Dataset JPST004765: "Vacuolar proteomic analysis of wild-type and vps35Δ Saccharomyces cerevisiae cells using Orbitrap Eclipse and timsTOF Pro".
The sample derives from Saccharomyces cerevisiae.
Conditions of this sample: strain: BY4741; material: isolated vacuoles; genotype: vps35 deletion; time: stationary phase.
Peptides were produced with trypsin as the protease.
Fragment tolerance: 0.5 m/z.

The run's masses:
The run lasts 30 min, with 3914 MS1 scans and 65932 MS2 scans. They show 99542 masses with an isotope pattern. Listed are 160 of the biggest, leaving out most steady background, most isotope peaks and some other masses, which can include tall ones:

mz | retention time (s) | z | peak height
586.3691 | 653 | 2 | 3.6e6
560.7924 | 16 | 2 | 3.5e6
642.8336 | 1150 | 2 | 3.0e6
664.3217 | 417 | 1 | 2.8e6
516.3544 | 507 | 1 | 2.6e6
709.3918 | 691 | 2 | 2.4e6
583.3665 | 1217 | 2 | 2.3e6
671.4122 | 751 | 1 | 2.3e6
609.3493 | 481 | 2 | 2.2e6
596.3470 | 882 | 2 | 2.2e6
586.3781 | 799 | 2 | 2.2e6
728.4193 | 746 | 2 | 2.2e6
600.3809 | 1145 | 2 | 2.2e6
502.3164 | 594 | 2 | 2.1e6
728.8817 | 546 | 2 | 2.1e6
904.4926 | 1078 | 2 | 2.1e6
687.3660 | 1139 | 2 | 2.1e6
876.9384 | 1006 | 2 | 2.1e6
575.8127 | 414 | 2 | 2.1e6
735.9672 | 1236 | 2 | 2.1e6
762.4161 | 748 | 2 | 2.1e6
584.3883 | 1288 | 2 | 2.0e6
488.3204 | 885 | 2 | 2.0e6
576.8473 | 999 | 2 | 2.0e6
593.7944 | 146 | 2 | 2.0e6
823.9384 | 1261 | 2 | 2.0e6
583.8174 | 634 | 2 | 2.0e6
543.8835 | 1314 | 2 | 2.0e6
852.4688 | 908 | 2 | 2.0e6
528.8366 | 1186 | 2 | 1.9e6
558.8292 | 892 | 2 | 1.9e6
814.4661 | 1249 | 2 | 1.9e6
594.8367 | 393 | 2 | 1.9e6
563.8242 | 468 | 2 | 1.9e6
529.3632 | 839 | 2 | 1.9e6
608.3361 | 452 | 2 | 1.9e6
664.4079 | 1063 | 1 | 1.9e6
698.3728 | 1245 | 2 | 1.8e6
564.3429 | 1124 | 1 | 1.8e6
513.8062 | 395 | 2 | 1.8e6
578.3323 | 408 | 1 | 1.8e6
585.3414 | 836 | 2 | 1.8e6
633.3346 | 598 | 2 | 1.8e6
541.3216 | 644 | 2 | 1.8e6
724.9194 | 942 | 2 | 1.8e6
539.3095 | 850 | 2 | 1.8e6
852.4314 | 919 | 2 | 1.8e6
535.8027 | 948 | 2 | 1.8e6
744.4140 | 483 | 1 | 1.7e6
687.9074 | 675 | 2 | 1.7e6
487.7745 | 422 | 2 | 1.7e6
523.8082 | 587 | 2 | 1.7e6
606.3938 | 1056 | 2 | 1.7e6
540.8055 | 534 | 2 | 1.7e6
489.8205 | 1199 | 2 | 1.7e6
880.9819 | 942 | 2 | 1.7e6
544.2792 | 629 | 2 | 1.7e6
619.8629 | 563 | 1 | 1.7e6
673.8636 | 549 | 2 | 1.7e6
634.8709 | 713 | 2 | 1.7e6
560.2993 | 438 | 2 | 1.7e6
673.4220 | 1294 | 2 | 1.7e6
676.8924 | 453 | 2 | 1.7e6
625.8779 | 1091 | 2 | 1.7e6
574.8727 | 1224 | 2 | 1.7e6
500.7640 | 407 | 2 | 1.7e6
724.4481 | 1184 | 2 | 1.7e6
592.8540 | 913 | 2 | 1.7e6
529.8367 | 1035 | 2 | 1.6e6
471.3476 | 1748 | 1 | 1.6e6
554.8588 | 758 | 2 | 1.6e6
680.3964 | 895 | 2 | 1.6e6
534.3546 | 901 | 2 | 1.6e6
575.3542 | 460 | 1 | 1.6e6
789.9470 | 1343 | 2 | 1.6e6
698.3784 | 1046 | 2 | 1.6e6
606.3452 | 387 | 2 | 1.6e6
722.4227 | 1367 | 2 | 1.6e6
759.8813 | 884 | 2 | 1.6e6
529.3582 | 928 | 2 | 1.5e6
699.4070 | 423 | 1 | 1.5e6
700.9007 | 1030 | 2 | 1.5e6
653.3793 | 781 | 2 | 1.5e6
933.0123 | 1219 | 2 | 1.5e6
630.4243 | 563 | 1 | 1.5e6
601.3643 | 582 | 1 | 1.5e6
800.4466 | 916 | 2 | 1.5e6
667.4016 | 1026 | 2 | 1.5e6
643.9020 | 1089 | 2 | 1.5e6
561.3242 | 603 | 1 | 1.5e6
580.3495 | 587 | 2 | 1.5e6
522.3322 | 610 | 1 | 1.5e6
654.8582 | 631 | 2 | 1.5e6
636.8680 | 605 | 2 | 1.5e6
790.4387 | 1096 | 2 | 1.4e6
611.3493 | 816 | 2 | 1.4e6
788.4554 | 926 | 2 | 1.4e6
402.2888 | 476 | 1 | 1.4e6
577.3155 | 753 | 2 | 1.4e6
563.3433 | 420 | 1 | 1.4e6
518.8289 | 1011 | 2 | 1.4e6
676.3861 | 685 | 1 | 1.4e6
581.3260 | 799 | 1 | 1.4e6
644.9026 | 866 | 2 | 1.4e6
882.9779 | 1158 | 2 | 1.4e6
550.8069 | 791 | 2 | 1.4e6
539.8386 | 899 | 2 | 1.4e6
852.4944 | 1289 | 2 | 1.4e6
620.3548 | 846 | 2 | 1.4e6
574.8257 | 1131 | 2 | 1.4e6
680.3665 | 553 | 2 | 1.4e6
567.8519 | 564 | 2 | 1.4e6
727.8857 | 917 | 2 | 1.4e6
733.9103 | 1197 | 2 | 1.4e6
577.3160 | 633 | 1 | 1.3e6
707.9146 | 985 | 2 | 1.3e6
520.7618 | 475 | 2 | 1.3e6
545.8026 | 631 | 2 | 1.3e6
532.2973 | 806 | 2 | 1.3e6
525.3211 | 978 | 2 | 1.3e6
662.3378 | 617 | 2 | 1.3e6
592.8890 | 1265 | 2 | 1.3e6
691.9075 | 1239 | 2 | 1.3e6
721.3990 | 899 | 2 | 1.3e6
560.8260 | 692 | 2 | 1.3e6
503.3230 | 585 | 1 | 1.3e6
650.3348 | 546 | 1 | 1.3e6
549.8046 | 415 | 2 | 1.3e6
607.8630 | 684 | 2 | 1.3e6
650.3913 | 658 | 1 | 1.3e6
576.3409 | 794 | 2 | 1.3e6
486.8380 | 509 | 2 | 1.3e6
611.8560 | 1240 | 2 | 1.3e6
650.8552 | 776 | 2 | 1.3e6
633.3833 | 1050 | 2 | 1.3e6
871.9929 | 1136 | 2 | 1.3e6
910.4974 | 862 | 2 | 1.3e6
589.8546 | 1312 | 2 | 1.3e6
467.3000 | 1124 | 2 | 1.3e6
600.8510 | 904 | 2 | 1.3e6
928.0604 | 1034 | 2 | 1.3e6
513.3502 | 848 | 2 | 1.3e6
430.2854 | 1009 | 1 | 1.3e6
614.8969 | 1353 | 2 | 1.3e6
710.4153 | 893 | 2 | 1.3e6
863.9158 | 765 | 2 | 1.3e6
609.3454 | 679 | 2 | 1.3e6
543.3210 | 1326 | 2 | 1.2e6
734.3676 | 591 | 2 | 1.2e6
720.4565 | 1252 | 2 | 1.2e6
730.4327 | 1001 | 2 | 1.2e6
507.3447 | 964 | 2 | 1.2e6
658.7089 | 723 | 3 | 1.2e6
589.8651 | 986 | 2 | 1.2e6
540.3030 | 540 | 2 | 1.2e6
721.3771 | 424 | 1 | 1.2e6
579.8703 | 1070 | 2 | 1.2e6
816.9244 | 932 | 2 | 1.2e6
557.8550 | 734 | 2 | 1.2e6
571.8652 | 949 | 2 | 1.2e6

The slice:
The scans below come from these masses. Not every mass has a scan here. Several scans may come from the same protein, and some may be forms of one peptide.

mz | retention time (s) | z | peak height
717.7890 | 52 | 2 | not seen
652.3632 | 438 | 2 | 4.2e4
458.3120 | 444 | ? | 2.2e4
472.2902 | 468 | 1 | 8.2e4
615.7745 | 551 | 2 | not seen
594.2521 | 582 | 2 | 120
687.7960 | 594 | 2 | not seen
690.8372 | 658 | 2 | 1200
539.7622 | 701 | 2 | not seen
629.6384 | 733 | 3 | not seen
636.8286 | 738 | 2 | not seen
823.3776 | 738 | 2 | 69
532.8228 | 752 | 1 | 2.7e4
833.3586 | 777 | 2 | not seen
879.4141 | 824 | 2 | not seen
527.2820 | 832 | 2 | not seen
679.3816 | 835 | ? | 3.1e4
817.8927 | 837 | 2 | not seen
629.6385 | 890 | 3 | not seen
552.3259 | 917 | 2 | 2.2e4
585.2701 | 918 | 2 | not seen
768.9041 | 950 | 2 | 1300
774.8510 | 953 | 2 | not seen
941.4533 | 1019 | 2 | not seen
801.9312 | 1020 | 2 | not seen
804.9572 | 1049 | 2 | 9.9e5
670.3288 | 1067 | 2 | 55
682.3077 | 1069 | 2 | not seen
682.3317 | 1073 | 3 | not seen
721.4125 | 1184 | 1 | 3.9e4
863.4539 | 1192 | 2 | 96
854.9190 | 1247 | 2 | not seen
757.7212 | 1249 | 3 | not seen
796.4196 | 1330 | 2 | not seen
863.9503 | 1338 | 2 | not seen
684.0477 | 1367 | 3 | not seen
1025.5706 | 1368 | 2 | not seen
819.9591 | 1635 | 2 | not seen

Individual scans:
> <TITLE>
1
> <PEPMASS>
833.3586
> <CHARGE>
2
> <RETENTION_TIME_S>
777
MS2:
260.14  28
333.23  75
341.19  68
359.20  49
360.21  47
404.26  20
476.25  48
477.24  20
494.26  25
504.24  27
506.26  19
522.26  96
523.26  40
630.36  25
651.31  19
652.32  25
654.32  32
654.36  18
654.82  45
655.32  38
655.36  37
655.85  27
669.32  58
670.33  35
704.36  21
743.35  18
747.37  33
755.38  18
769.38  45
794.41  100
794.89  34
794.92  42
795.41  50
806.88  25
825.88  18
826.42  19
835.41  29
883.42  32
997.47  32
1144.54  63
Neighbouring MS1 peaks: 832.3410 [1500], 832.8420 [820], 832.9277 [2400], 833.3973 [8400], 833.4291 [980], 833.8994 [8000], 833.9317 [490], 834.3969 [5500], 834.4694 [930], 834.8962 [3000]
Explained peaks:
mz,ion
333.23,y3 +SAR
404.26,y4 +A
654.32,y6 +SY
769.38,y7 +D
883.42,y8 +N
997.47,y9 +N
1144.54,y10 +F
747.37,y13++ +SVY
260.14,b3 +GDS
359.20,b4 +V
522.26,b5 +Y
669.32,b6 +F
341.19,b4-H2O
504.24,b5-H2O
651.31,b6-H2O
652.32,b6-NH3
494.26,a5
755.38,a7
523.26,b5 M+1
Match: GDSVYFNNDSYASAR
P(correct): 0.99

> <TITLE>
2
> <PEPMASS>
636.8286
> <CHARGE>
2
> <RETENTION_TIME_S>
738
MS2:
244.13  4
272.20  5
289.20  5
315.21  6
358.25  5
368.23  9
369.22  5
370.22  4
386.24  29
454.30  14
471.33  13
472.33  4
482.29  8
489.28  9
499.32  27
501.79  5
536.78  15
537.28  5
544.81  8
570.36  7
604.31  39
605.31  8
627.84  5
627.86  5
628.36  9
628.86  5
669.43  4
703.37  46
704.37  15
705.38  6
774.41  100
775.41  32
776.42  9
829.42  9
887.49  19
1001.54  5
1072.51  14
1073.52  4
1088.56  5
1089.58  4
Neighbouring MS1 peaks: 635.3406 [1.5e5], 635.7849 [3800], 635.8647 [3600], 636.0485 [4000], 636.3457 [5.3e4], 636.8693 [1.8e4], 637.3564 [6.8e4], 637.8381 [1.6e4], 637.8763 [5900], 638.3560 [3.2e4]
Explained peaks:
mz,ion
289.20,y2 +NR
489.28,y4 +EA
604.31,y5 +D
703.37,y6 +V
774.41,y7 +A
887.49,y8 +I
1001.54,y9 +N
1088.56,y10 +S
544.81,y10++
386.24,b4
499.32,b5 +I
570.36,b6 +A
669.43,b7 +V
368.23,b4-H2O
482.29,b5-NH3
244.13,a3
358.25,a4
471.33,a5
627.84,prec-H2O++
605.31,y5 M+1
704.37,y6 M+1
775.41,y7 M+1
Match: ALSNIAVDEANR
P(correct): 0.99

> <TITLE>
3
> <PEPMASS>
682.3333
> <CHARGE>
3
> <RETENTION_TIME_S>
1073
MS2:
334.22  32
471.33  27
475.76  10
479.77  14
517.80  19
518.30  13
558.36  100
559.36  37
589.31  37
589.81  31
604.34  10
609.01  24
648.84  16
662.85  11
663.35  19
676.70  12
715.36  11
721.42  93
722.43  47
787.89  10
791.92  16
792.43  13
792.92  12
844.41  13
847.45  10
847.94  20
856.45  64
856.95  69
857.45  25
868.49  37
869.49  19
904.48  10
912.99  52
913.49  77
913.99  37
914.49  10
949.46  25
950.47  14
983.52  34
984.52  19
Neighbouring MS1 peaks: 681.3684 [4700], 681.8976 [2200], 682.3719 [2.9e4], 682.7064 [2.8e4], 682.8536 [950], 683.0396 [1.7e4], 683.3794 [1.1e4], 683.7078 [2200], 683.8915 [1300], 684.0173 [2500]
Explained peaks:
mz,ion
471.33,y5
558.36,y6 +S
721.42,y7 +Y
868.49,y8 +F
983.52,y9 +D
791.92,y14++
856.45,y15++ +E
912.99,y16++ +L
609.01,y16+++
334.22,b3 +GYL
949.46,b8
589.31,b10++ +LD
662.85,b11++ +F
787.89,b13++ +YS
847.45,y15-H2O++
676.70,prec-H2O+++
559.36,y6 M+1
722.43,y7 M+1
869.49,y8 M+1
950.47,b8 M+1
984.52,y9 M+1
Match: GYLEDKDQLDFYSGGPLK
P(correct): 0.99

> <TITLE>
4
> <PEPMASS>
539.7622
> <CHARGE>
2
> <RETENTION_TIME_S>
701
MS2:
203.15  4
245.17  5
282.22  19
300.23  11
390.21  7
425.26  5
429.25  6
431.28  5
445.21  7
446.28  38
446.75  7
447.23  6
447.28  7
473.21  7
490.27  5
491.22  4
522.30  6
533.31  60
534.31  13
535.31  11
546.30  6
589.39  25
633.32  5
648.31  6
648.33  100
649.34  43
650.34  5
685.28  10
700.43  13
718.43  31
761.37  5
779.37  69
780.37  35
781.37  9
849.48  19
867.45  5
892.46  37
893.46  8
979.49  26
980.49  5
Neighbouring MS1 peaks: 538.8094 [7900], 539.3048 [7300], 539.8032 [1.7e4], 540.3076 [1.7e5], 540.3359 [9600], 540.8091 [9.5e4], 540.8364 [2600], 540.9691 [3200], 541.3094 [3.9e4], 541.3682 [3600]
Explained peaks:
mz,ion
446.28,y4
533.31,y5 +S
648.33,y6 +D
779.37,y7 +M
390.21,y7++
892.46,y8 +L
446.75,y8++
979.49,y9 +S
490.27,y9++
300.23,b3 +VSL
431.28,b4 +M
546.30,b5 +D
633.32,b6 +S
245.17,y2-NH3
429.25,y4-NH3
761.37,y7-H2O
282.22,b3-H2O
534.31,y5 M+1
649.34,y6 M+1
780.37,y7 M+1
893.46,y8 M+1
980.49,y9 M+1
Match: VSLMDSPSSR
P(correct): 0.99

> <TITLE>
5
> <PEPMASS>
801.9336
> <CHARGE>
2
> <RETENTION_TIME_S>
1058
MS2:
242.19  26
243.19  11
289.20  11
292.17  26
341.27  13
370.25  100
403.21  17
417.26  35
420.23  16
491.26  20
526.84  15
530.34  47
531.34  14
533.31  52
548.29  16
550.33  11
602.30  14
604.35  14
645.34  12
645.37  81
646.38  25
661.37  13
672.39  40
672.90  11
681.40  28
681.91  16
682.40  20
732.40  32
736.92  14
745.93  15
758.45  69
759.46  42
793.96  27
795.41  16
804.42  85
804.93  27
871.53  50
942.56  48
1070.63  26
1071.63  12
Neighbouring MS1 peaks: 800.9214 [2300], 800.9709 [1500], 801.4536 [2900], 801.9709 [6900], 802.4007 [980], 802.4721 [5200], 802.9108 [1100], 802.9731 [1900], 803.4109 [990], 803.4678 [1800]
Explained peaks:
mz,ion
289.20,y2 +NR
417.26,y3 +Q
530.34,y4 +L
645.37,y5 +D
758.45,y6 +I
871.53,y7 +L
942.56,y8 +A
1070.63,y9 +Q
681.40,y11++ +QY
242.19,b2 +IQ
370.25,b3 +Q
533.31,b4 +Y
661.37,b5 +Q
732.40,b6 +A
526.84,y9-H2O++
531.34,y4 M+1
646.38,y5 M+1
759.46,y6 M+1
1071.63,y9 M+1
Match: IQQYQALIDLQNR
P(correct): 0.99

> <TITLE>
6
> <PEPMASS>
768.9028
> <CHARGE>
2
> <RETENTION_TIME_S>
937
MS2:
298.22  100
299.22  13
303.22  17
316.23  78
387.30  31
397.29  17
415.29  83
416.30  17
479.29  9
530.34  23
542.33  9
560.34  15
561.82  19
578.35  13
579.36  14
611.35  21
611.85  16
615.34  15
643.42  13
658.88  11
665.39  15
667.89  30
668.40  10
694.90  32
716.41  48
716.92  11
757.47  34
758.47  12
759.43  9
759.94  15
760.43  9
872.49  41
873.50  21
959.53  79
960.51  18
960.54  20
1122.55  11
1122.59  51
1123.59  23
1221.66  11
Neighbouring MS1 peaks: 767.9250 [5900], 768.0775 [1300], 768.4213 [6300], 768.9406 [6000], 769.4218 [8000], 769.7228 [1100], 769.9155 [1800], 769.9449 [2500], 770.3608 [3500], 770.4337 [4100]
Explained peaks:
mz,ion
303.22,y2 +QR
416.30,y3 +L
530.34,y4 +N
643.42,y5 +L
757.47,y6 +N
872.49,y7 +D
959.53,y8 +S
1122.59,y9 +Y
561.82,y9++
1221.66,y10 +V
611.35,y10++
667.89,y11++ +L
316.23,b3 +TTL
415.29,b4 +V
578.35,b5 +Y
665.39,b6 +S
658.88,y11-H2O++
298.22,b3-H2O
397.29,b4-H2O
560.34,b5-H2O
387.30,a4
759.94,prec-H2O++
758.47,y6 M+1
873.50,y7 M+1
960.51,y8 M+1
1123.59,y9 M+1
Match: TTLVYSDNLNLQR
P(correct): 0.99

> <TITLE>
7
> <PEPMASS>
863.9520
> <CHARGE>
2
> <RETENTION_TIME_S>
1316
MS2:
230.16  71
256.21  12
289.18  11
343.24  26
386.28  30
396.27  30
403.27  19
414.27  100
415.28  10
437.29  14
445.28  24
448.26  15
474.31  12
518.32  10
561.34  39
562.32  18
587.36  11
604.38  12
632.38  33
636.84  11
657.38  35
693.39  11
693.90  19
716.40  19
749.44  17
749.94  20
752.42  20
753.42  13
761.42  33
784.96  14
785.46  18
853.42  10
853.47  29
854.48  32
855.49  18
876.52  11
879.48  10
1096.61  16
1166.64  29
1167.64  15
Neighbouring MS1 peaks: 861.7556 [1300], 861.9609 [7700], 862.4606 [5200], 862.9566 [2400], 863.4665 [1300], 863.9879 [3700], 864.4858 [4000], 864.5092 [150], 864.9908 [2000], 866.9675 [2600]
Explained peaks:
mz,ion
437.29,y3 +YVR
752.42,y5 +EK[+58.0055]
853.47,y6 +T
1166.64,y9 +AEI
657.38,y10++ +F
749.44,y12++ +LA
784.96,y13++ +A
230.16,b3 +SAA
343.24,b4 +L
414.27,b5 +A
561.34,b6 +F
632.38,b7 +A
761.42,b8 +E
256.21,y2-H2O
396.27,b5-H2O
386.28,a5
604.38,a7
854.48,prec-H2O++
415.28,b5 M+1
562.32,b6 M+1
1167.64,y9 M+1
Match: SAALAFAEITEK[+58.0055]YVR
P(correct): 0.70

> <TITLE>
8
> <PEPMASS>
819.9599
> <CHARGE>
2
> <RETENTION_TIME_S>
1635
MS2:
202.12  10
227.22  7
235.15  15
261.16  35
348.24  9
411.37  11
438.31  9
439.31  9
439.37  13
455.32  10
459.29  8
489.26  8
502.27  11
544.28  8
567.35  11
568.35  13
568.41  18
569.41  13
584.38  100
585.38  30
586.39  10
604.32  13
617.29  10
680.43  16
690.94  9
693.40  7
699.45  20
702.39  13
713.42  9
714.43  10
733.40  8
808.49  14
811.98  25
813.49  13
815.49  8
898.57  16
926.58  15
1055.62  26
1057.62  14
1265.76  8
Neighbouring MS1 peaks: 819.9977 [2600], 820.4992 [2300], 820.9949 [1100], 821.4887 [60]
Explained peaks:
mz,ion
261.16,y2 +NQ
584.38,y5 +PLI
713.42,y6 +E
227.22,b2 +LL
439.37,b4 +IV
568.41,b5 +E
699.45,b6 +M
813.49,b8 +GG
926.58,b9 +L
1055.62,b10 +E
1265.76,b12 +PL
567.35,y5-NH3
808.49,y7-H2O
411.37,a4
898.57,a9
585.38,y5 M+1
Match: LLIVEMGGLEPLINQ
P(correct): 0.99

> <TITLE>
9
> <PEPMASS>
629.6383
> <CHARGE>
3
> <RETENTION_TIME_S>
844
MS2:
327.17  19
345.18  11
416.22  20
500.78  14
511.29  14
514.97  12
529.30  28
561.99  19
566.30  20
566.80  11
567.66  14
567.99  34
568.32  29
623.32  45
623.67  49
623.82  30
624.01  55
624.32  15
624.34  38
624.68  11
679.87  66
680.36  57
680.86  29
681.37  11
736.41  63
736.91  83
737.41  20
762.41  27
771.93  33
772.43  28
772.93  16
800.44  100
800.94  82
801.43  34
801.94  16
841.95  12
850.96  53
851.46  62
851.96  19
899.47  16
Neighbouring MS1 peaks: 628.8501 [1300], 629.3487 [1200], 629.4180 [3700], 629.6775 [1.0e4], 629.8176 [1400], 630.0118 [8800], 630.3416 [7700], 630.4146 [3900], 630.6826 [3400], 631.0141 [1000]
Explained peaks:
mz,ion
762.41,y6
899.47,y7 +H
500.78,y8++ +T
566.30,y9++ +M
623.32,y10++ +N
679.87,y11++ +L
771.93,y13++ +AL
800.44,y14++ +G
850.96,y15++ +T
567.99,y15+++
345.18,b4
416.22,b5 +A
529.30,b6 +L
327.17,b4-H2O
511.29,b6-H2O
Match: N[+0.9840]ATGALLNMTHSEENRK
P(correct): 0.95

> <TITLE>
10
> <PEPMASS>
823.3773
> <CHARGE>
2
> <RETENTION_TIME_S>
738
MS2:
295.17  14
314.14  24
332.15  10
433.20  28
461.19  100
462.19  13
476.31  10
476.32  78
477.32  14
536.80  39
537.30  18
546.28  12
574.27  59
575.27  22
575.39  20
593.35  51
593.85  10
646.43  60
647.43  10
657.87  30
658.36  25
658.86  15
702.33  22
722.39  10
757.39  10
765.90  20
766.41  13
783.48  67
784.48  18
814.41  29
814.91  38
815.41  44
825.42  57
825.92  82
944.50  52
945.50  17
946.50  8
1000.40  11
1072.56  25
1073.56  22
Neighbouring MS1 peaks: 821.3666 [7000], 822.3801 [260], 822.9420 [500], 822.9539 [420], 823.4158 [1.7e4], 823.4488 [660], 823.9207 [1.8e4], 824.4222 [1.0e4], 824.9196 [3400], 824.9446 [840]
Explained peaks: no assignments
Match: not identified

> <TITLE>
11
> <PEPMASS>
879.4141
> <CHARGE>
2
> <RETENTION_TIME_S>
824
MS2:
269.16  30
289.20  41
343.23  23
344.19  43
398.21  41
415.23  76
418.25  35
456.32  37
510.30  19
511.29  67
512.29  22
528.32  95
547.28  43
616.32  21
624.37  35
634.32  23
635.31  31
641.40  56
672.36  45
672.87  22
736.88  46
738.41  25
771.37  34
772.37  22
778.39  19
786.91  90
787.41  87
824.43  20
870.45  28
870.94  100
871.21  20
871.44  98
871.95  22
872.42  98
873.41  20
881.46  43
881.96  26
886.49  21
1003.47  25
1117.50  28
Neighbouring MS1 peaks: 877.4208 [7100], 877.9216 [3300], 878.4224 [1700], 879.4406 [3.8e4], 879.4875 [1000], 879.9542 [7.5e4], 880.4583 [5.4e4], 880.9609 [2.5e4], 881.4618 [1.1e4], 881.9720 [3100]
Explained peaks:
mz,ion
289.20,y2 +NR
418.25,y3 +E
547.28,y4 +E
634.32,y5 +S
771.37,y6 +H
1003.47,y8 +MT
1117.50,y9 +N
672.36,y11++ +LL
786.91,y14++ +TGA
344.19,b4
415.23,b5 +A
528.32,b6 +L
641.40,b7 +L
886.49,b9 +NM
269.16,b3-H2O
398.21,b5-NH3
510.30,b6-H2O
511.29,b6-NH3
624.37,b7-NH3
738.41,b8-NH3
870.45,prec-H2O++
512.29,b6-NH3 M+1
772.37,y6 M+1
Match: NATGALLNMTHSEENR
P(correct): 0.99

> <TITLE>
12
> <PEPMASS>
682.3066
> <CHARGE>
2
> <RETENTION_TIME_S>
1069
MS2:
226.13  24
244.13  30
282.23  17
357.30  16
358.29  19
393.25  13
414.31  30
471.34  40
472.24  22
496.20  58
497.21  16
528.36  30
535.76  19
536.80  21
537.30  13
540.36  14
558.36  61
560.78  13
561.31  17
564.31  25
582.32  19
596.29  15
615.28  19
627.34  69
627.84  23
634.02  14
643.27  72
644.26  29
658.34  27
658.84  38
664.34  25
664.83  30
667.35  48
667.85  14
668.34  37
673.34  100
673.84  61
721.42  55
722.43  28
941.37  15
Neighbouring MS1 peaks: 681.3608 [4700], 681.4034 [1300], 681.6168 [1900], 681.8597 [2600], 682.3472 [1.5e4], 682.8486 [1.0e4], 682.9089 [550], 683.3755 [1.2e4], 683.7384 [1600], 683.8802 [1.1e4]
Relative to scan 3, the neutral mass is about 681.38 Da lighter. The peaks in common include that scan's y5, y6 and y7.
Explained peaks:
mz,ion
414.31,y4
471.34,y5 +G
558.36,y6 +S
721.42,y7 +Y
560.78,y10++ +LD[+23.9581]F
244.13,b2 +DQ
496.20,b4 +LD[+23.9581]
643.27,b5 +F
540.36,y6-H2O
226.13,b2-H2O
615.28,a5
357.30,y3 or b3
673.34,prec-H2O++
497.21,b4 M+1
644.26,b5 M+1
722.43,y7 M+1
Match: DQLDFYSGGPLK with an aluminium ion in place of three protons (+23.958 Da) (unlocalised)
P(correct): 0.90

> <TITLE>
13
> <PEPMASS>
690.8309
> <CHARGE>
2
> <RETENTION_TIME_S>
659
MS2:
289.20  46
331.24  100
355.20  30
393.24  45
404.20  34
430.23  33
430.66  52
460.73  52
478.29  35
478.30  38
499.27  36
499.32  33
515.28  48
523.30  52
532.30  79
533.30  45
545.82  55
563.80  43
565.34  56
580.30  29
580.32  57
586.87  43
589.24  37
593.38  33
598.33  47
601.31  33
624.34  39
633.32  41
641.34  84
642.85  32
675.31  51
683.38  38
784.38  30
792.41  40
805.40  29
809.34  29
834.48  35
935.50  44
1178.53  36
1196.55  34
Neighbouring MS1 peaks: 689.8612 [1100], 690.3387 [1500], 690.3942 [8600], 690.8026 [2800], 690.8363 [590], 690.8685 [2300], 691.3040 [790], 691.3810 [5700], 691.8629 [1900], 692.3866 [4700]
Explained peaks:
mz,ion
331.24,y3 +PSK
478.30,y4 +F
565.34,y5 +S
404.20,y7++ +QN
935.50,y9 +GA
532.30,y10++ +Q
641.34,y12++ +SM
Match: VSMQGAQNSFPSK
P(correct): 0.99

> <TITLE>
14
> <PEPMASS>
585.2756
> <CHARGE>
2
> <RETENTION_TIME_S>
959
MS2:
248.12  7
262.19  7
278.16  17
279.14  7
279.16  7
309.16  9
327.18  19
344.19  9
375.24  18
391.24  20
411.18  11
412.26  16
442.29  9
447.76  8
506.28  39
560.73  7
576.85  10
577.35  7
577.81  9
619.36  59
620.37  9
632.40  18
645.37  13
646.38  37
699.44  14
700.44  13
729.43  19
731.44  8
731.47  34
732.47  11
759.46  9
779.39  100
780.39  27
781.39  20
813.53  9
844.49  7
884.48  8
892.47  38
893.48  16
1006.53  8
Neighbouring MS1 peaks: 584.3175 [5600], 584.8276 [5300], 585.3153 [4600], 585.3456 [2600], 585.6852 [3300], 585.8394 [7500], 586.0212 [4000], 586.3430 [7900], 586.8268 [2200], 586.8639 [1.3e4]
Explained peaks:
mz,ion
375.24,y3 +AER
506.28,y4 +M
619.36,y5 +L
779.39,y6 +C[+57.0215]
892.47,y7 +I
1006.53,y8 +N
278.16,b2 +YN
391.24,b3 +I
646.38,b5-H2O
620.37,y5 M+1
780.39,y6 M+1
893.48,y7 M+1
Match: YNIC[+57.0215]LMAER
P(correct): 0.99

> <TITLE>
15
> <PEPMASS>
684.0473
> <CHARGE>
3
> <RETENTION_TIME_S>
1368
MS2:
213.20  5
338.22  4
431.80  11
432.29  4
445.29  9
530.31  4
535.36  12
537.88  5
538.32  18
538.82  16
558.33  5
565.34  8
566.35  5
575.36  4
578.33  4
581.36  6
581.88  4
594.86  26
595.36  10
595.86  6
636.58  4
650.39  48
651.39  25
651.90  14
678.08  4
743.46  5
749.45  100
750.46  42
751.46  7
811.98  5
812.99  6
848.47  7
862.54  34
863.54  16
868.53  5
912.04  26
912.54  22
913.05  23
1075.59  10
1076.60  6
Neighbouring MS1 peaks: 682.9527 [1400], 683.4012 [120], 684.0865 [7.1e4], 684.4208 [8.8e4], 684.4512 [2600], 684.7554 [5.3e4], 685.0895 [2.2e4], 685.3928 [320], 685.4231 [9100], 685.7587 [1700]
Explained peaks:
mz,ion
535.36,y5
650.39,y6 +D
749.45,y7 +V
862.54,y8 +I
431.80,y8++
581.36,y11++ +EGL
743.46,y14++ +PLN
811.98,y15++ +H
868.53,y16++ +I
912.04,y17++ +S
565.34,b5
445.29,b8++ +PLN
1075.59,b10 +EG
538.32,b10++
594.86,b11++ +L
678.08,prec-H2O+++
750.46,y7 M+1
863.54,y8 M+1
1076.60,b10 M+1
Match: NISIHPLNEGLIVDAGFLK
P(correct): 0.99

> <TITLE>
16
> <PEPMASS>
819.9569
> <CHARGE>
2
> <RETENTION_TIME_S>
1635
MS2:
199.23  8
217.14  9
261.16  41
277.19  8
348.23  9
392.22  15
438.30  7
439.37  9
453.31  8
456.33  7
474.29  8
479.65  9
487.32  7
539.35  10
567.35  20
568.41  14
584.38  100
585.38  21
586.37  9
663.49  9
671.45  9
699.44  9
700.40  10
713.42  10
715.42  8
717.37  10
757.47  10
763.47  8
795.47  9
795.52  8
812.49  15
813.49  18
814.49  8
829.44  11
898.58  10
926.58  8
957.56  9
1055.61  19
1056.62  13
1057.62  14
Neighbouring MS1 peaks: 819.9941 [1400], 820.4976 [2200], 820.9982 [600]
The same precursor as scan 8 and at about the same time. The peaks in common include scan 8's b5, b6, b8, b9, b10, y2, y5 and y6.
Explained peaks:
mz,ion
261.16,y2 +NQ
487.32,y4 +LI
584.38,y5 +P
713.42,y6 +E
439.37,b4
568.41,b5 +E
699.44,b6 +M
813.49,b8 +GG
926.58,b9 +L
1055.61,b10 +E
567.35,y5-NH3
795.47,b8-H2O
199.23,a2
671.45,a6
898.58,a9
585.38,y5 M+1
814.49,b8 M+1
1056.62,b10 M+1
Match: LLIVEMGGLEPLINQ
P(correct): 0.99

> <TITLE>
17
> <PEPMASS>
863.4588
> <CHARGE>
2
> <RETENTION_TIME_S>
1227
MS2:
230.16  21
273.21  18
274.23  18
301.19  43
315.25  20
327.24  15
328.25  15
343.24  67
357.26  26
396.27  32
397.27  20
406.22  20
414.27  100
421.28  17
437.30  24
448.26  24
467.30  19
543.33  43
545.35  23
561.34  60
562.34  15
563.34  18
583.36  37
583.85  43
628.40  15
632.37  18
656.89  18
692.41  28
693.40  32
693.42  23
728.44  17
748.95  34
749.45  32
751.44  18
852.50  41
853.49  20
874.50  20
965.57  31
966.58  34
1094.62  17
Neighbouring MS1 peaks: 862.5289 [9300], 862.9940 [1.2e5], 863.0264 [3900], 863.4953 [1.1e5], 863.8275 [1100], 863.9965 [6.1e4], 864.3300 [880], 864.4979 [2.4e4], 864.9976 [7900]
Explained peaks:
mz,ion
274.23,y2 +VR
437.30,y3 +Y
751.44,y5 +EK[+57.0215]
852.50,y6 +T
965.57,y7 +I
1094.62,y8 +E
583.36,y9++ +A
656.89,y10++ +F
692.41,y11++ +A
748.95,y12++ +L
230.16,b3 +SAA
343.24,b4 +L
414.27,b5 +A
561.34,b6 +F
632.37,b7 +A
874.50,b9 +EI
396.27,b5-H2O
543.33,b6-H2O
315.25,a4
562.34,b6 M+1
853.49,y6 M+1
Match: SAALAFAEITEK[+57.0215]YVR
P(correct): 0.75

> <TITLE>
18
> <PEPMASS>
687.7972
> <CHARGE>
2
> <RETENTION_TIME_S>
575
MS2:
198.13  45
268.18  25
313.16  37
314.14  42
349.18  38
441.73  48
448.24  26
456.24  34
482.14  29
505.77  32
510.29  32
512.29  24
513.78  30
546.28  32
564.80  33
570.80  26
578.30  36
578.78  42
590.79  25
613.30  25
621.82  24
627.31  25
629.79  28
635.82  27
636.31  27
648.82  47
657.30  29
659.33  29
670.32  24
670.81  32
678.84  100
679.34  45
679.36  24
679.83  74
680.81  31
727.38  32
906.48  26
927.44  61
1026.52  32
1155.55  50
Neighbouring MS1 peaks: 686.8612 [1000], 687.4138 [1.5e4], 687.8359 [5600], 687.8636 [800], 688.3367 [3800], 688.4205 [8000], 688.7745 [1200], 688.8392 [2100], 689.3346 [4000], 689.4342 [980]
Explained peaks:
mz,ion
349.18,y3 +ENS
448.24,y4 +V
659.33,y12++
927.44,b9
1026.52,b10 +V
513.78,b10++
1155.55,b11 +E
578.30,b11++ or y5-NH3
678.84,prec-H2O++
Match: GQAEEHAGFVENS
P(correct): 0.50

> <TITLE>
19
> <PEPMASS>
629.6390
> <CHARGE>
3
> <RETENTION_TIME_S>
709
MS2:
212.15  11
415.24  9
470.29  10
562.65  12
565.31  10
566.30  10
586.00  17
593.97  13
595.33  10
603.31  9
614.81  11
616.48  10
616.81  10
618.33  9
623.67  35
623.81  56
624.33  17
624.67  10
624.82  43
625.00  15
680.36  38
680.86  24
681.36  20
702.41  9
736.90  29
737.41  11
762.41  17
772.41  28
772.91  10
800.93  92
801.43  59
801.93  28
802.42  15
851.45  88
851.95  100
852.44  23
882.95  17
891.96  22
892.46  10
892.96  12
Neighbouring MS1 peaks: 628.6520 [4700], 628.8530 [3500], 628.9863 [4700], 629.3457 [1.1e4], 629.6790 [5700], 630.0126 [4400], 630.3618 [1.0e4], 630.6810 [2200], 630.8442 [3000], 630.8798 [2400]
Same precursor as scan 9, but 2 min earlier. A modification may sit on another residue here, which would move the fragments between the two sites. Shared peaks include that scan's y6, y11++, y13++, y14++ and y15++.
Explained peaks:
mz,ion
762.41,y6
680.36,y11++
736.90,y12++ +L
772.41,y13++ +A
800.93,y14++ +G
851.45,y15++ +T
415.24,b5
Match: NATGALLN[+0.9840]MTHSEENRK
P(correct): 0.85
Runners-up: NATGALLNMTHSEEN[+0.9840]RK (0.05)

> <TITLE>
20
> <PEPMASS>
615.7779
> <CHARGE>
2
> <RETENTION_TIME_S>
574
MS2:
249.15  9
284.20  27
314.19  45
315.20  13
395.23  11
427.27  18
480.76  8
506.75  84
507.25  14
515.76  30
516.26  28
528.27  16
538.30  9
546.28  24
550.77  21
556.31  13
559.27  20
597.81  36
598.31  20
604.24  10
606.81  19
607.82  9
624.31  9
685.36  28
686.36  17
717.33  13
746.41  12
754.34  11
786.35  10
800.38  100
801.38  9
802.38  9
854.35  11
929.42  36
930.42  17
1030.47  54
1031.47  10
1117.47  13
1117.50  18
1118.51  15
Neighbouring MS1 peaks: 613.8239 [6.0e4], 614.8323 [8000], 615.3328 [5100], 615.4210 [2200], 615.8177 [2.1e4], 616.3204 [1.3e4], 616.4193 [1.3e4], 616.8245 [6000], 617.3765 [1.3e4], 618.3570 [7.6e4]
Explained peaks:
mz,ion
314.19,y3 +HSA
427.27,y4 +I
556.31,y5 +E
685.36,y6 +E
800.38,y7 +D
929.42,y8 +E
1030.47,y9 +T
515.76,y9++
1117.50,y10 +S
559.27,y10++
546.28,b5
538.30,y5-H2O
506.75,y9-H2O++
284.20,b3-H2O
528.27,b5-H2O
786.35,b7-H2O
606.81,prec-H2O++
801.38,y7 M+1
930.42,y8 M+1
1031.47,y9 M+1
1118.51,y10 M+1
Match: LSTEDEEIHSA
P(correct): 0.99

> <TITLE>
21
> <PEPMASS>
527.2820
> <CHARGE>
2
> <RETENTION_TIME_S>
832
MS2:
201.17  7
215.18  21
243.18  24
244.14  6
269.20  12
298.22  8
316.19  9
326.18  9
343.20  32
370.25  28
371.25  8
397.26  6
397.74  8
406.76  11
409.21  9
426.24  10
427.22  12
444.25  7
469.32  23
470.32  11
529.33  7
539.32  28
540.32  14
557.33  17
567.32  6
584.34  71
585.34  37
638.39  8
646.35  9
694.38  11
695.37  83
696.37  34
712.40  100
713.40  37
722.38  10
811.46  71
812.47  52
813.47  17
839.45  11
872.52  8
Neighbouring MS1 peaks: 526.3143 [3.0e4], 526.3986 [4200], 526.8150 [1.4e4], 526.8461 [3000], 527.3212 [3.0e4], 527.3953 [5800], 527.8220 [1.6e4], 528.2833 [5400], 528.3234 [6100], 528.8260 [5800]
Explained peaks:
mz,ion
269.20,y2 +LH
370.25,y3 +T
469.32,y4 +V
584.34,y5 +D
712.40,y6 +Q
811.46,y7 +V
243.18,b2 +EI
470.32,b4 +VQ
694.38,y6-H2O
695.37,y6-NH3
397.26,y7-H2O++
567.32,b5-H2O
215.18,a2
557.33,a5
371.25,y3 M+1
696.37,y6-NH3 M+1
713.40,y6 M+1
Match: EIVQDVTLH
P(correct): 0.99

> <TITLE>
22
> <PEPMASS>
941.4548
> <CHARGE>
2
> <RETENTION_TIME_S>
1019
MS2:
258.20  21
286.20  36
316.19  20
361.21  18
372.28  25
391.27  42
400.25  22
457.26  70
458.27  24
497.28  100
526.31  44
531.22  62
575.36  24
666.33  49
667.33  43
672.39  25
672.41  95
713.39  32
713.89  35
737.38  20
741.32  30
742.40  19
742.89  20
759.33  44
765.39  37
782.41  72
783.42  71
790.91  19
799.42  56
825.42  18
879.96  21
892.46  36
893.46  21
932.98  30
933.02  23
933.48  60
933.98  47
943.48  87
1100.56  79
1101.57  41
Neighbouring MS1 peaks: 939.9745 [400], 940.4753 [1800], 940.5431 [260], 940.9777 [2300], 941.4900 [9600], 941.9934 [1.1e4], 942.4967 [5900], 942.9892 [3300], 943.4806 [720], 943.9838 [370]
Explained peaks:
mz,ion
391.27,y3 +FPK
575.36,y5 +PS
672.41,y6 +P
1100.56,y10
713.39,y13++ +PVE
286.20,b2 +VW
400.25,b3 +N
457.26,b4 +G
782.41,b7 +PVE
765.39,b7-NH3
258.20,a2
372.28,a3
526.31,a5
458.27,b4 M+1
1101.57,y10 M+1
Match: VWNGPVEPSDEPPSFPK
P(correct): 0.99

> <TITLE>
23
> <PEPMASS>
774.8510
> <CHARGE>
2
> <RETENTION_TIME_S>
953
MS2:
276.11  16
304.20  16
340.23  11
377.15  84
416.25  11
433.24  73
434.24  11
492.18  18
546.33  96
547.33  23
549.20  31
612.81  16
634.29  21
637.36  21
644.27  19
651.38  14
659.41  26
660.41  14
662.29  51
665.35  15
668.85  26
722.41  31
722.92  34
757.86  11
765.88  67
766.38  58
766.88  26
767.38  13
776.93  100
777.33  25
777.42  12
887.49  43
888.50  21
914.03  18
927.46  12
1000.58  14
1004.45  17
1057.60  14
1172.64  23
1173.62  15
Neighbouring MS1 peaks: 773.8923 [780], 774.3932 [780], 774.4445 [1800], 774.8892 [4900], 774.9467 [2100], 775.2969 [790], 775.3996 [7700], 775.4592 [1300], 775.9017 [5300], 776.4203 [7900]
Explained peaks:
mz,ion
304.20,y2 +ER
433.24,y3 +E
546.33,y4 +I
659.41,y5 +I
887.49,y7 +NN
1000.58,y8 +L
1057.60,y9 +G
1172.64,y10 +D
637.36,y11++ +T
276.11,b2 +C[+57.0215]D
377.15,b3 +T
492.18,b4 +D
549.20,b5 +G
662.29,b6 +L
416.25,y3-NH3
644.27,b6-H2O
634.29,a6
765.88,prec-H2O++
434.24,y3 M+1
547.33,y4 M+1
660.41,y5 M+1
888.50,y7 M+1
1173.62,y10 M+1
Match: C[+57.0215]DTDGLNNIIEER
P(correct): 0.99

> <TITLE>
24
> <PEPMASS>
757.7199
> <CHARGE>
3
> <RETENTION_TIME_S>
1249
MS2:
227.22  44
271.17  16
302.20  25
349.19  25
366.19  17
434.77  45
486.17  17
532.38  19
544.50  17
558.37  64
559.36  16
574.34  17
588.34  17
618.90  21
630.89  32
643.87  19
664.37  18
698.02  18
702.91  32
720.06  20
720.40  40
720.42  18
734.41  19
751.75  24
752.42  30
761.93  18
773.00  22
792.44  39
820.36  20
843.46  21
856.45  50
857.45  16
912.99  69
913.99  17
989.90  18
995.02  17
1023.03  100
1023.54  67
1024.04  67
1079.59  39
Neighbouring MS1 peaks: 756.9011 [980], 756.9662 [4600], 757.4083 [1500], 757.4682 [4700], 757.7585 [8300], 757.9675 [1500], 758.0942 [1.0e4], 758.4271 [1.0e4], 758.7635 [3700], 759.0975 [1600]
Against scan 3, the neutral mass is about 226.16 Da heavier. The peaks in common include scan 3's y6, y15++ and y16++.
Explained peaks:
mz,ion
558.37,y6
434.77,y8++ +FY
734.41,y13++
856.45,y15++ +ED
912.99,y16++ +L
1023.03,y18++ +GY
1079.59,y19++ +L
720.40,y19+++
227.22,b2 +LL
588.34,b10++
532.38,a5
751.75,prec-H2O+++
559.36,y6 M+1
Match: LLGYLEDKDQLDFYSGGPLK
P(correct): 0.90

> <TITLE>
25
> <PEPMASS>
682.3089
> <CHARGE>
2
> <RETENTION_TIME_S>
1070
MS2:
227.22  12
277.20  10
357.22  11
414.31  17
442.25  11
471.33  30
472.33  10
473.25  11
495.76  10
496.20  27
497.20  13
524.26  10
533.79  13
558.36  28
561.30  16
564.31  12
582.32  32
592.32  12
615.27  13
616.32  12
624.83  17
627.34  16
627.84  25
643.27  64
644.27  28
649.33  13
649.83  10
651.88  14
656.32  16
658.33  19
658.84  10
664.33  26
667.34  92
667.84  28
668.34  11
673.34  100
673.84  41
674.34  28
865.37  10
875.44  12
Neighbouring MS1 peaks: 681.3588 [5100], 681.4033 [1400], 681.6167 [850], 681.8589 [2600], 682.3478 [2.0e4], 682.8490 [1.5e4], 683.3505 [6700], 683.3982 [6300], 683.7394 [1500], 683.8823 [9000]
The same precursor as scan 12 and at about the same time. Recurring here: that scan's b4, b5, y4, y5 and y6.
Explained peaks:
mz,ion
414.31,y4
471.33,y5 +G
558.36,y6 +S
624.83,y11++
496.20,b4
643.27,b5 +F
875.44,b7-H2O
615.27,a5
865.37,a7
357.22,b3 or y3
673.34,prec-H2O++
472.33,y5 M+1
644.27,b5 M+1
Match: DQLDFYSGGPLK plus an aluminium ion in place of three protons (+23.958 Da), site not determined
P(correct): 0.90

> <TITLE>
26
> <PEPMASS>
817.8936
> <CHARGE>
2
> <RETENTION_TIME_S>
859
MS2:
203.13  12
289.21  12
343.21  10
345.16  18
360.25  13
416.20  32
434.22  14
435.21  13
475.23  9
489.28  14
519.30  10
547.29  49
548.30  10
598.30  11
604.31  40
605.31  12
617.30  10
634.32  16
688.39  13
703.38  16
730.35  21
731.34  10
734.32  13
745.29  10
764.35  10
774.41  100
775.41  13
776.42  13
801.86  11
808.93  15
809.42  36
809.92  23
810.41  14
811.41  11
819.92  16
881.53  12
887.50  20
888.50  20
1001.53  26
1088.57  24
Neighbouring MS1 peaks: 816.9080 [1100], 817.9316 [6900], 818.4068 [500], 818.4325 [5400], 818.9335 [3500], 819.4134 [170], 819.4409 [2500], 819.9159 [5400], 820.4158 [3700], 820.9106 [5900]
Relative to scan 2, the neutral mass is about 362.13 Da heavier. Shared peaks include that scan's y2, y4, y5, y6, y7, y8, y9 and y10.
Explained peaks:
mz,ion
289.21,y2 +NR
360.25,y3 +A
489.28,y4 +E
604.31,y5 +D
703.38,y6 +V
774.41,y7 +A
887.50,y8 +I
1001.53,y9 +N
1088.57,y10 +S
434.22,b4
547.29,b5 +L
634.32,b6 +S
343.21,y3-NH3
345.16,b3-H2O
416.20,b4-H2O
730.35,b7-H2O
519.30,a5
808.93,prec-H2O++
548.30,b5 M+1
605.31,y5 M+1
775.41,y7 M+1
Match: C[+57.0215]TTALSNIAVDEANR
P(correct): 0.99

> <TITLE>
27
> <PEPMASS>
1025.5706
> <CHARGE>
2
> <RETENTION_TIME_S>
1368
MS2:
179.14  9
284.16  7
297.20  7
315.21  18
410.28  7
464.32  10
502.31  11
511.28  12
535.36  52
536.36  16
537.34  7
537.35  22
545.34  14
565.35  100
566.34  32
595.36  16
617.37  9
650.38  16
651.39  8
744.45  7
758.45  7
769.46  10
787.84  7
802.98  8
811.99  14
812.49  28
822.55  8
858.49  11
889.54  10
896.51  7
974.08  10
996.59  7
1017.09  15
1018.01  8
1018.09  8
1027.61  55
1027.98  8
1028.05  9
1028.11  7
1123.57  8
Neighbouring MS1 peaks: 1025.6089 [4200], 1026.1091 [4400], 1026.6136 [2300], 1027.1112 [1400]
The same neutral mass as scan 15, at another charge and at about the same time. The peaks in common include that scan's b5, y5, y6 and y15++.
Explained peaks:
mz,ion
464.32,y4
535.36,y5 +A
650.38,y6 +D
811.99,y15++
315.21,b3 +NIS
565.35,b5 +IH
889.54,b8 +PLN
822.55,b16++
802.98,y15-H2O++
297.20,b3-H2O
410.28,b4-H2O
758.45,b7-NH3
537.35,a5
536.36,y5 M+1
566.34,b5 M+1
651.39,y6 M+1
Match: NISIHPLNEGLIVDAGFLK
P(correct): 0.99

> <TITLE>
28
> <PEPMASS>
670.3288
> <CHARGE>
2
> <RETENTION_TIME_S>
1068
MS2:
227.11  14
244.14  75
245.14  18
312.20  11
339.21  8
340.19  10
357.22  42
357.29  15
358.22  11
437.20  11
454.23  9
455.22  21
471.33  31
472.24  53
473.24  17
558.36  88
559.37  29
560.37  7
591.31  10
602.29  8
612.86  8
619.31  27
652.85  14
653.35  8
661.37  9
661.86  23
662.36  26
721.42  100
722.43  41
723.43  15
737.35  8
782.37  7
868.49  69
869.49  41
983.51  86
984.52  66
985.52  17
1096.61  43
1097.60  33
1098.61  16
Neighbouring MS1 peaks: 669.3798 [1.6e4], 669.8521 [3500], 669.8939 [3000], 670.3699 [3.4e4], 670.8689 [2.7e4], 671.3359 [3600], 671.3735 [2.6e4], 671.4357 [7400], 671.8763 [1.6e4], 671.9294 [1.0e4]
Compared with scan 12, this peptide measures about 23.96 Da lighter. Shared peaks include that scan's b2, y5, y6 and y7. Shifted by that mass: scan 12's b4 to 472.24, b5 to 619.31.
Explained peaks:
mz,ion
471.33,y5
558.36,y6 +S
721.42,y7 +Y
868.49,y8 +F
983.51,y9 +D
1096.61,y10 +L
612.86,y11++ +Q
244.14,b2 +DQ
472.24,b4 +LD
619.31,b5 +F
782.37,b6 +Y
227.11,b2-NH3
339.21,b3-H2O
340.19,b3-NH3
454.23,b4-H2O
455.22,b4-NH3
602.29,b5-NH3
591.31,a5
357.22,b3 or y3
661.37,prec-H2O++
473.24,b4 M+1
559.37,y6 M+1
722.43,y7 M+1
984.52,y9 M+1
1097.60,y10 M+1
Match: DQLDFYSGGPLK
P(correct): 0.99

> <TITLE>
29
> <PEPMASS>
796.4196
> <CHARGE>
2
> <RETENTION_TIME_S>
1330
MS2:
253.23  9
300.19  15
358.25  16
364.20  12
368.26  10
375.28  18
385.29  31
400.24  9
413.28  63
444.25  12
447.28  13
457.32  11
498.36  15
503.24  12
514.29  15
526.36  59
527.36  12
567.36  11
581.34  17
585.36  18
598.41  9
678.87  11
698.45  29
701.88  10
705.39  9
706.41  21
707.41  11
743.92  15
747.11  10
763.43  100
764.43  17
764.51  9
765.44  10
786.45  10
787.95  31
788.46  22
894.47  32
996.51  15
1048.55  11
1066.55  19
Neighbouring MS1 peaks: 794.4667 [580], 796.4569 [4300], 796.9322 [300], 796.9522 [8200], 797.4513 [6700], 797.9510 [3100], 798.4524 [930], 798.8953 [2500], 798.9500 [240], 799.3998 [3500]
Explained peaks:
mz,ion
375.28,y3 +SLR
706.41,y6 +TET
763.43,y7 +G
894.47,y8 +M
1066.55,y10 +AT
300.19,b3 +ALD
413.28,b4 +L
526.36,b5 +L
698.45,b7 +AT
358.25,y3-NH3
1048.55,y10-H2O
385.29,a4
498.36,a5 or y9++
527.36,b5 M+1
707.41,y6 M+1
764.43,y7 M+1
Match: ALDLLATMGTETSLR
P(correct): 0.99

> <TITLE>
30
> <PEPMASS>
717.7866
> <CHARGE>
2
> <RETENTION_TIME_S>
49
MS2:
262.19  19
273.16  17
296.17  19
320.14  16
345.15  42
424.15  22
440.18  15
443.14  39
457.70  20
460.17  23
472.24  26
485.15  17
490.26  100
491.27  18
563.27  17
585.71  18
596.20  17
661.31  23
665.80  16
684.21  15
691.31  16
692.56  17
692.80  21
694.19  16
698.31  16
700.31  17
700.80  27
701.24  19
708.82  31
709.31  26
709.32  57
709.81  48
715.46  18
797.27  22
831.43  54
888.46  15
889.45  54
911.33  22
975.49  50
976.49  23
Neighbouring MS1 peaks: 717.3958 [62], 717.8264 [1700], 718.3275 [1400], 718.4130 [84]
Explained peaks:
mz,ion
490.26,y4
831.43,y7 +NNL
888.46,y8 +G
975.49,y9 +S
345.15,b3 +NDD
460.17,b4 +D
472.24,y4-H2O
443.14,b4-NH3
701.24,b7-NH3
700.31,y6-NH3 or b7-H2O
708.82,prec-H2O++
491.27,y4 M+1
976.49,y9 M+1
Match: NDDDSGNNLDNNK
P(correct): 0.90

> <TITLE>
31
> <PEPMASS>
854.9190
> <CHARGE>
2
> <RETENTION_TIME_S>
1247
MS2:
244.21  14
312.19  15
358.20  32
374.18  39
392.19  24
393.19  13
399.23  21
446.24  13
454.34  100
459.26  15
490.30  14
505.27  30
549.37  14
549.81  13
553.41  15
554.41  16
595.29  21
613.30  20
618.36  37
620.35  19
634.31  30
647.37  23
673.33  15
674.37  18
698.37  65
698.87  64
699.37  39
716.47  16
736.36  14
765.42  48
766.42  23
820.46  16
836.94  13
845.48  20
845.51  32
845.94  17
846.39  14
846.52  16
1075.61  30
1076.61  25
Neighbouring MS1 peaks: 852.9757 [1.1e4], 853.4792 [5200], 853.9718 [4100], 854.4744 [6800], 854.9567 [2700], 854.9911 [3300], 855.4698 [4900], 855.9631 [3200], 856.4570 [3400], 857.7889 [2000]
Explained peaks:
mz,ion
244.21,y2 +PK
454.34,y4 +PL
553.41,y5 +V
716.47,y6 +Y
845.51,y7 +E
1075.61,y9 +TE
392.19,b3 +EFD
505.27,b4 +L
634.31,b5 +E
698.37,y6-H2O
374.18,b3-H2O
845.94,prec-H2O++
1076.61,y9 M+1
Match: EFDLETEEYVPLPK
P(correct): 0.99

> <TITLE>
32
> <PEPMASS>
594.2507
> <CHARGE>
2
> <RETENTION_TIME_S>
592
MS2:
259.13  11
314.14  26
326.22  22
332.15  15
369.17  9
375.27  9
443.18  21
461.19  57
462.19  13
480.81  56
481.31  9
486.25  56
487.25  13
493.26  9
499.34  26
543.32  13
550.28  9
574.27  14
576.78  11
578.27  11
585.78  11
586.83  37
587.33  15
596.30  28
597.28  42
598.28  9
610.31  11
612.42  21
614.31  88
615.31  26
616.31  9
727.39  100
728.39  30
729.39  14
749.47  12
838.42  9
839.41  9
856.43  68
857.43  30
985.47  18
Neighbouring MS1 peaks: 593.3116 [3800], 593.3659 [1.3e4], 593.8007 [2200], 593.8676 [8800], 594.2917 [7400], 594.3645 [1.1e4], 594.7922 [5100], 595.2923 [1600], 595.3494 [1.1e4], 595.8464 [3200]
Explained peaks:
mz,ion
326.22,y3 +HAV
486.25,y4 +C[+57.0215]
614.31,y5 +Q
727.39,y6 +I
856.43,y7 +E
985.47,y8 +E
493.26,y8++
332.15,b3 +DSE
461.19,b4 +E
574.27,b5 +I
596.30,y5-H2O
597.28,y5-NH3
838.42,y7-H2O
839.41,y7-NH3
314.14,b3-H2O
443.18,b4-H2O
462.19,b4 M+1
487.25,y4 M+1
598.28,y5-NH3 M+1
615.31,y5 M+1
728.39,y6 M+1
857.43,y7 M+1
Match: DSEEIQC[+57.0215]HAV
P(correct): 0.99

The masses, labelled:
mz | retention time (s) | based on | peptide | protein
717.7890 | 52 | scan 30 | NDDDSGNNLDNNK | YEH2
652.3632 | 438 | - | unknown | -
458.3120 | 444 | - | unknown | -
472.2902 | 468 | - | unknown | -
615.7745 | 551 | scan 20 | LSTEDEEIHSA | CBF1
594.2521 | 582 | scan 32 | DSEEIQC[+57.0215]HAV | VAC8
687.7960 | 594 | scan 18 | GQAEEHAGFVENS (uncertain) | YLR278C, if the peptide is right
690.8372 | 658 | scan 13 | VSMQGAQNSFPSK | YIL067C
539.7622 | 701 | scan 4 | VSLMDSPSSR | VAC8
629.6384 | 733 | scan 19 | NATGALLN[+0.9840]MTHSEENRK (site uncertain) | VAC8
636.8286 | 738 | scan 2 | ALSNIAVDEANR | VAC8
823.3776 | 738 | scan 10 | unknown | -
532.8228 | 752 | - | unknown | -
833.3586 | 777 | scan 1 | GDSVYFNNDSYASAR | HDA1
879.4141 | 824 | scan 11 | NATGALLNMTHSEENR | VAC8
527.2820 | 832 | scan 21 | EIVQDVTLH | RVB1
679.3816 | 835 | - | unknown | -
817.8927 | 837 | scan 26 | C[+57.0215]TTALSNIAVDEANR | VAC8
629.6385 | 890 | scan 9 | N[+0.9840]ATGALLNMTHSEENRK | VAC8
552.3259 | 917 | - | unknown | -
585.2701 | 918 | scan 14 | YNIC[+57.0215]LMAER | PDC2
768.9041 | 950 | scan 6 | TTLVYSDNLNLQR | VAC8
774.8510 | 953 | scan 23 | C[+57.0215]DTDGLNNIIEER | HDA1
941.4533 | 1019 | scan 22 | VWNGPVEPSDEPPSFPK | YIL067C
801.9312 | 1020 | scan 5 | IQQYQALIDLQNR | PDC2
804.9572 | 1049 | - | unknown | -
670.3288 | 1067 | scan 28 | DQLDFYSGGPLK | VAC8
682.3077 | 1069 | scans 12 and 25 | DQLDFYSGGPLK plus an aluminium ion in place of three protons (+23.958 Da), site not determined | VAC8
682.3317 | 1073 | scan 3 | GYLEDKDQLDFYSGGPLK | VAC8
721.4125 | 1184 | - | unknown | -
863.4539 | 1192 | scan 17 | SAALAFAEITEK[+57.0215]YVR (uncertain) | VAC8, if the peptide is right
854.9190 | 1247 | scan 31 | EFDLETEEYVPLPK | RVB1
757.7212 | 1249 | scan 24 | LLGYLEDKDQLDFYSGGPLK | VAC8
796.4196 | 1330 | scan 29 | ALDLLATMGTETSLR | RVB1
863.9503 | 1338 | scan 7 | SAALAFAEITEK[+58.0055]YVR (uncertain) | VAC8, if the peptide is right
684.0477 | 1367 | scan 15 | NISIHPLNEGLIVDAGFLK | VAC8
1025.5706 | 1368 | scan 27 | NISIHPLNEGLIVDAGFLK | VAC8
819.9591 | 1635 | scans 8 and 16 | LLIVEMGGLEPLINQ | VAC8

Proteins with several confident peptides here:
- Scans 1 and 23: 2 peptides of Histone deacetylase HDA1 (HDA1, P53973). These scans cover residues 161-175 and 675-687 of its 706 residues.
- Scans 2, 3, 4, 6, 8, 9, 11, 12, 15, 16, 19, 24, 25, 26, 27, 28 and 32: 12 peptides of Vacuolar protein 8 (VAC8, P39968). These scans cover residues 31-50, 53-65, 120-134, 186-202, 228-242, 257-266, 318-336 and 346-355 of its 578 residues. Scans 7 and 17 may belong here too.
- Scans 5 and 14: 2 peptides of Protein PDC2 (PDC2, P32896). These scans cover residues 8-16 and 337-349 of its 925 residues.
- Scans 13 and 22: 2 peptides of Uncharacterized protein YIL067C (YIL067C, P40514). These scans cover residues 76-92 and 267-279 of its 678 residues.
- Scans 21, 29 and 31: 3 peptides of RuvB-like protein 1 (RVB1, Q03940). These scans cover residues 221-234, 242-250 and 399-413 of its 463 residues.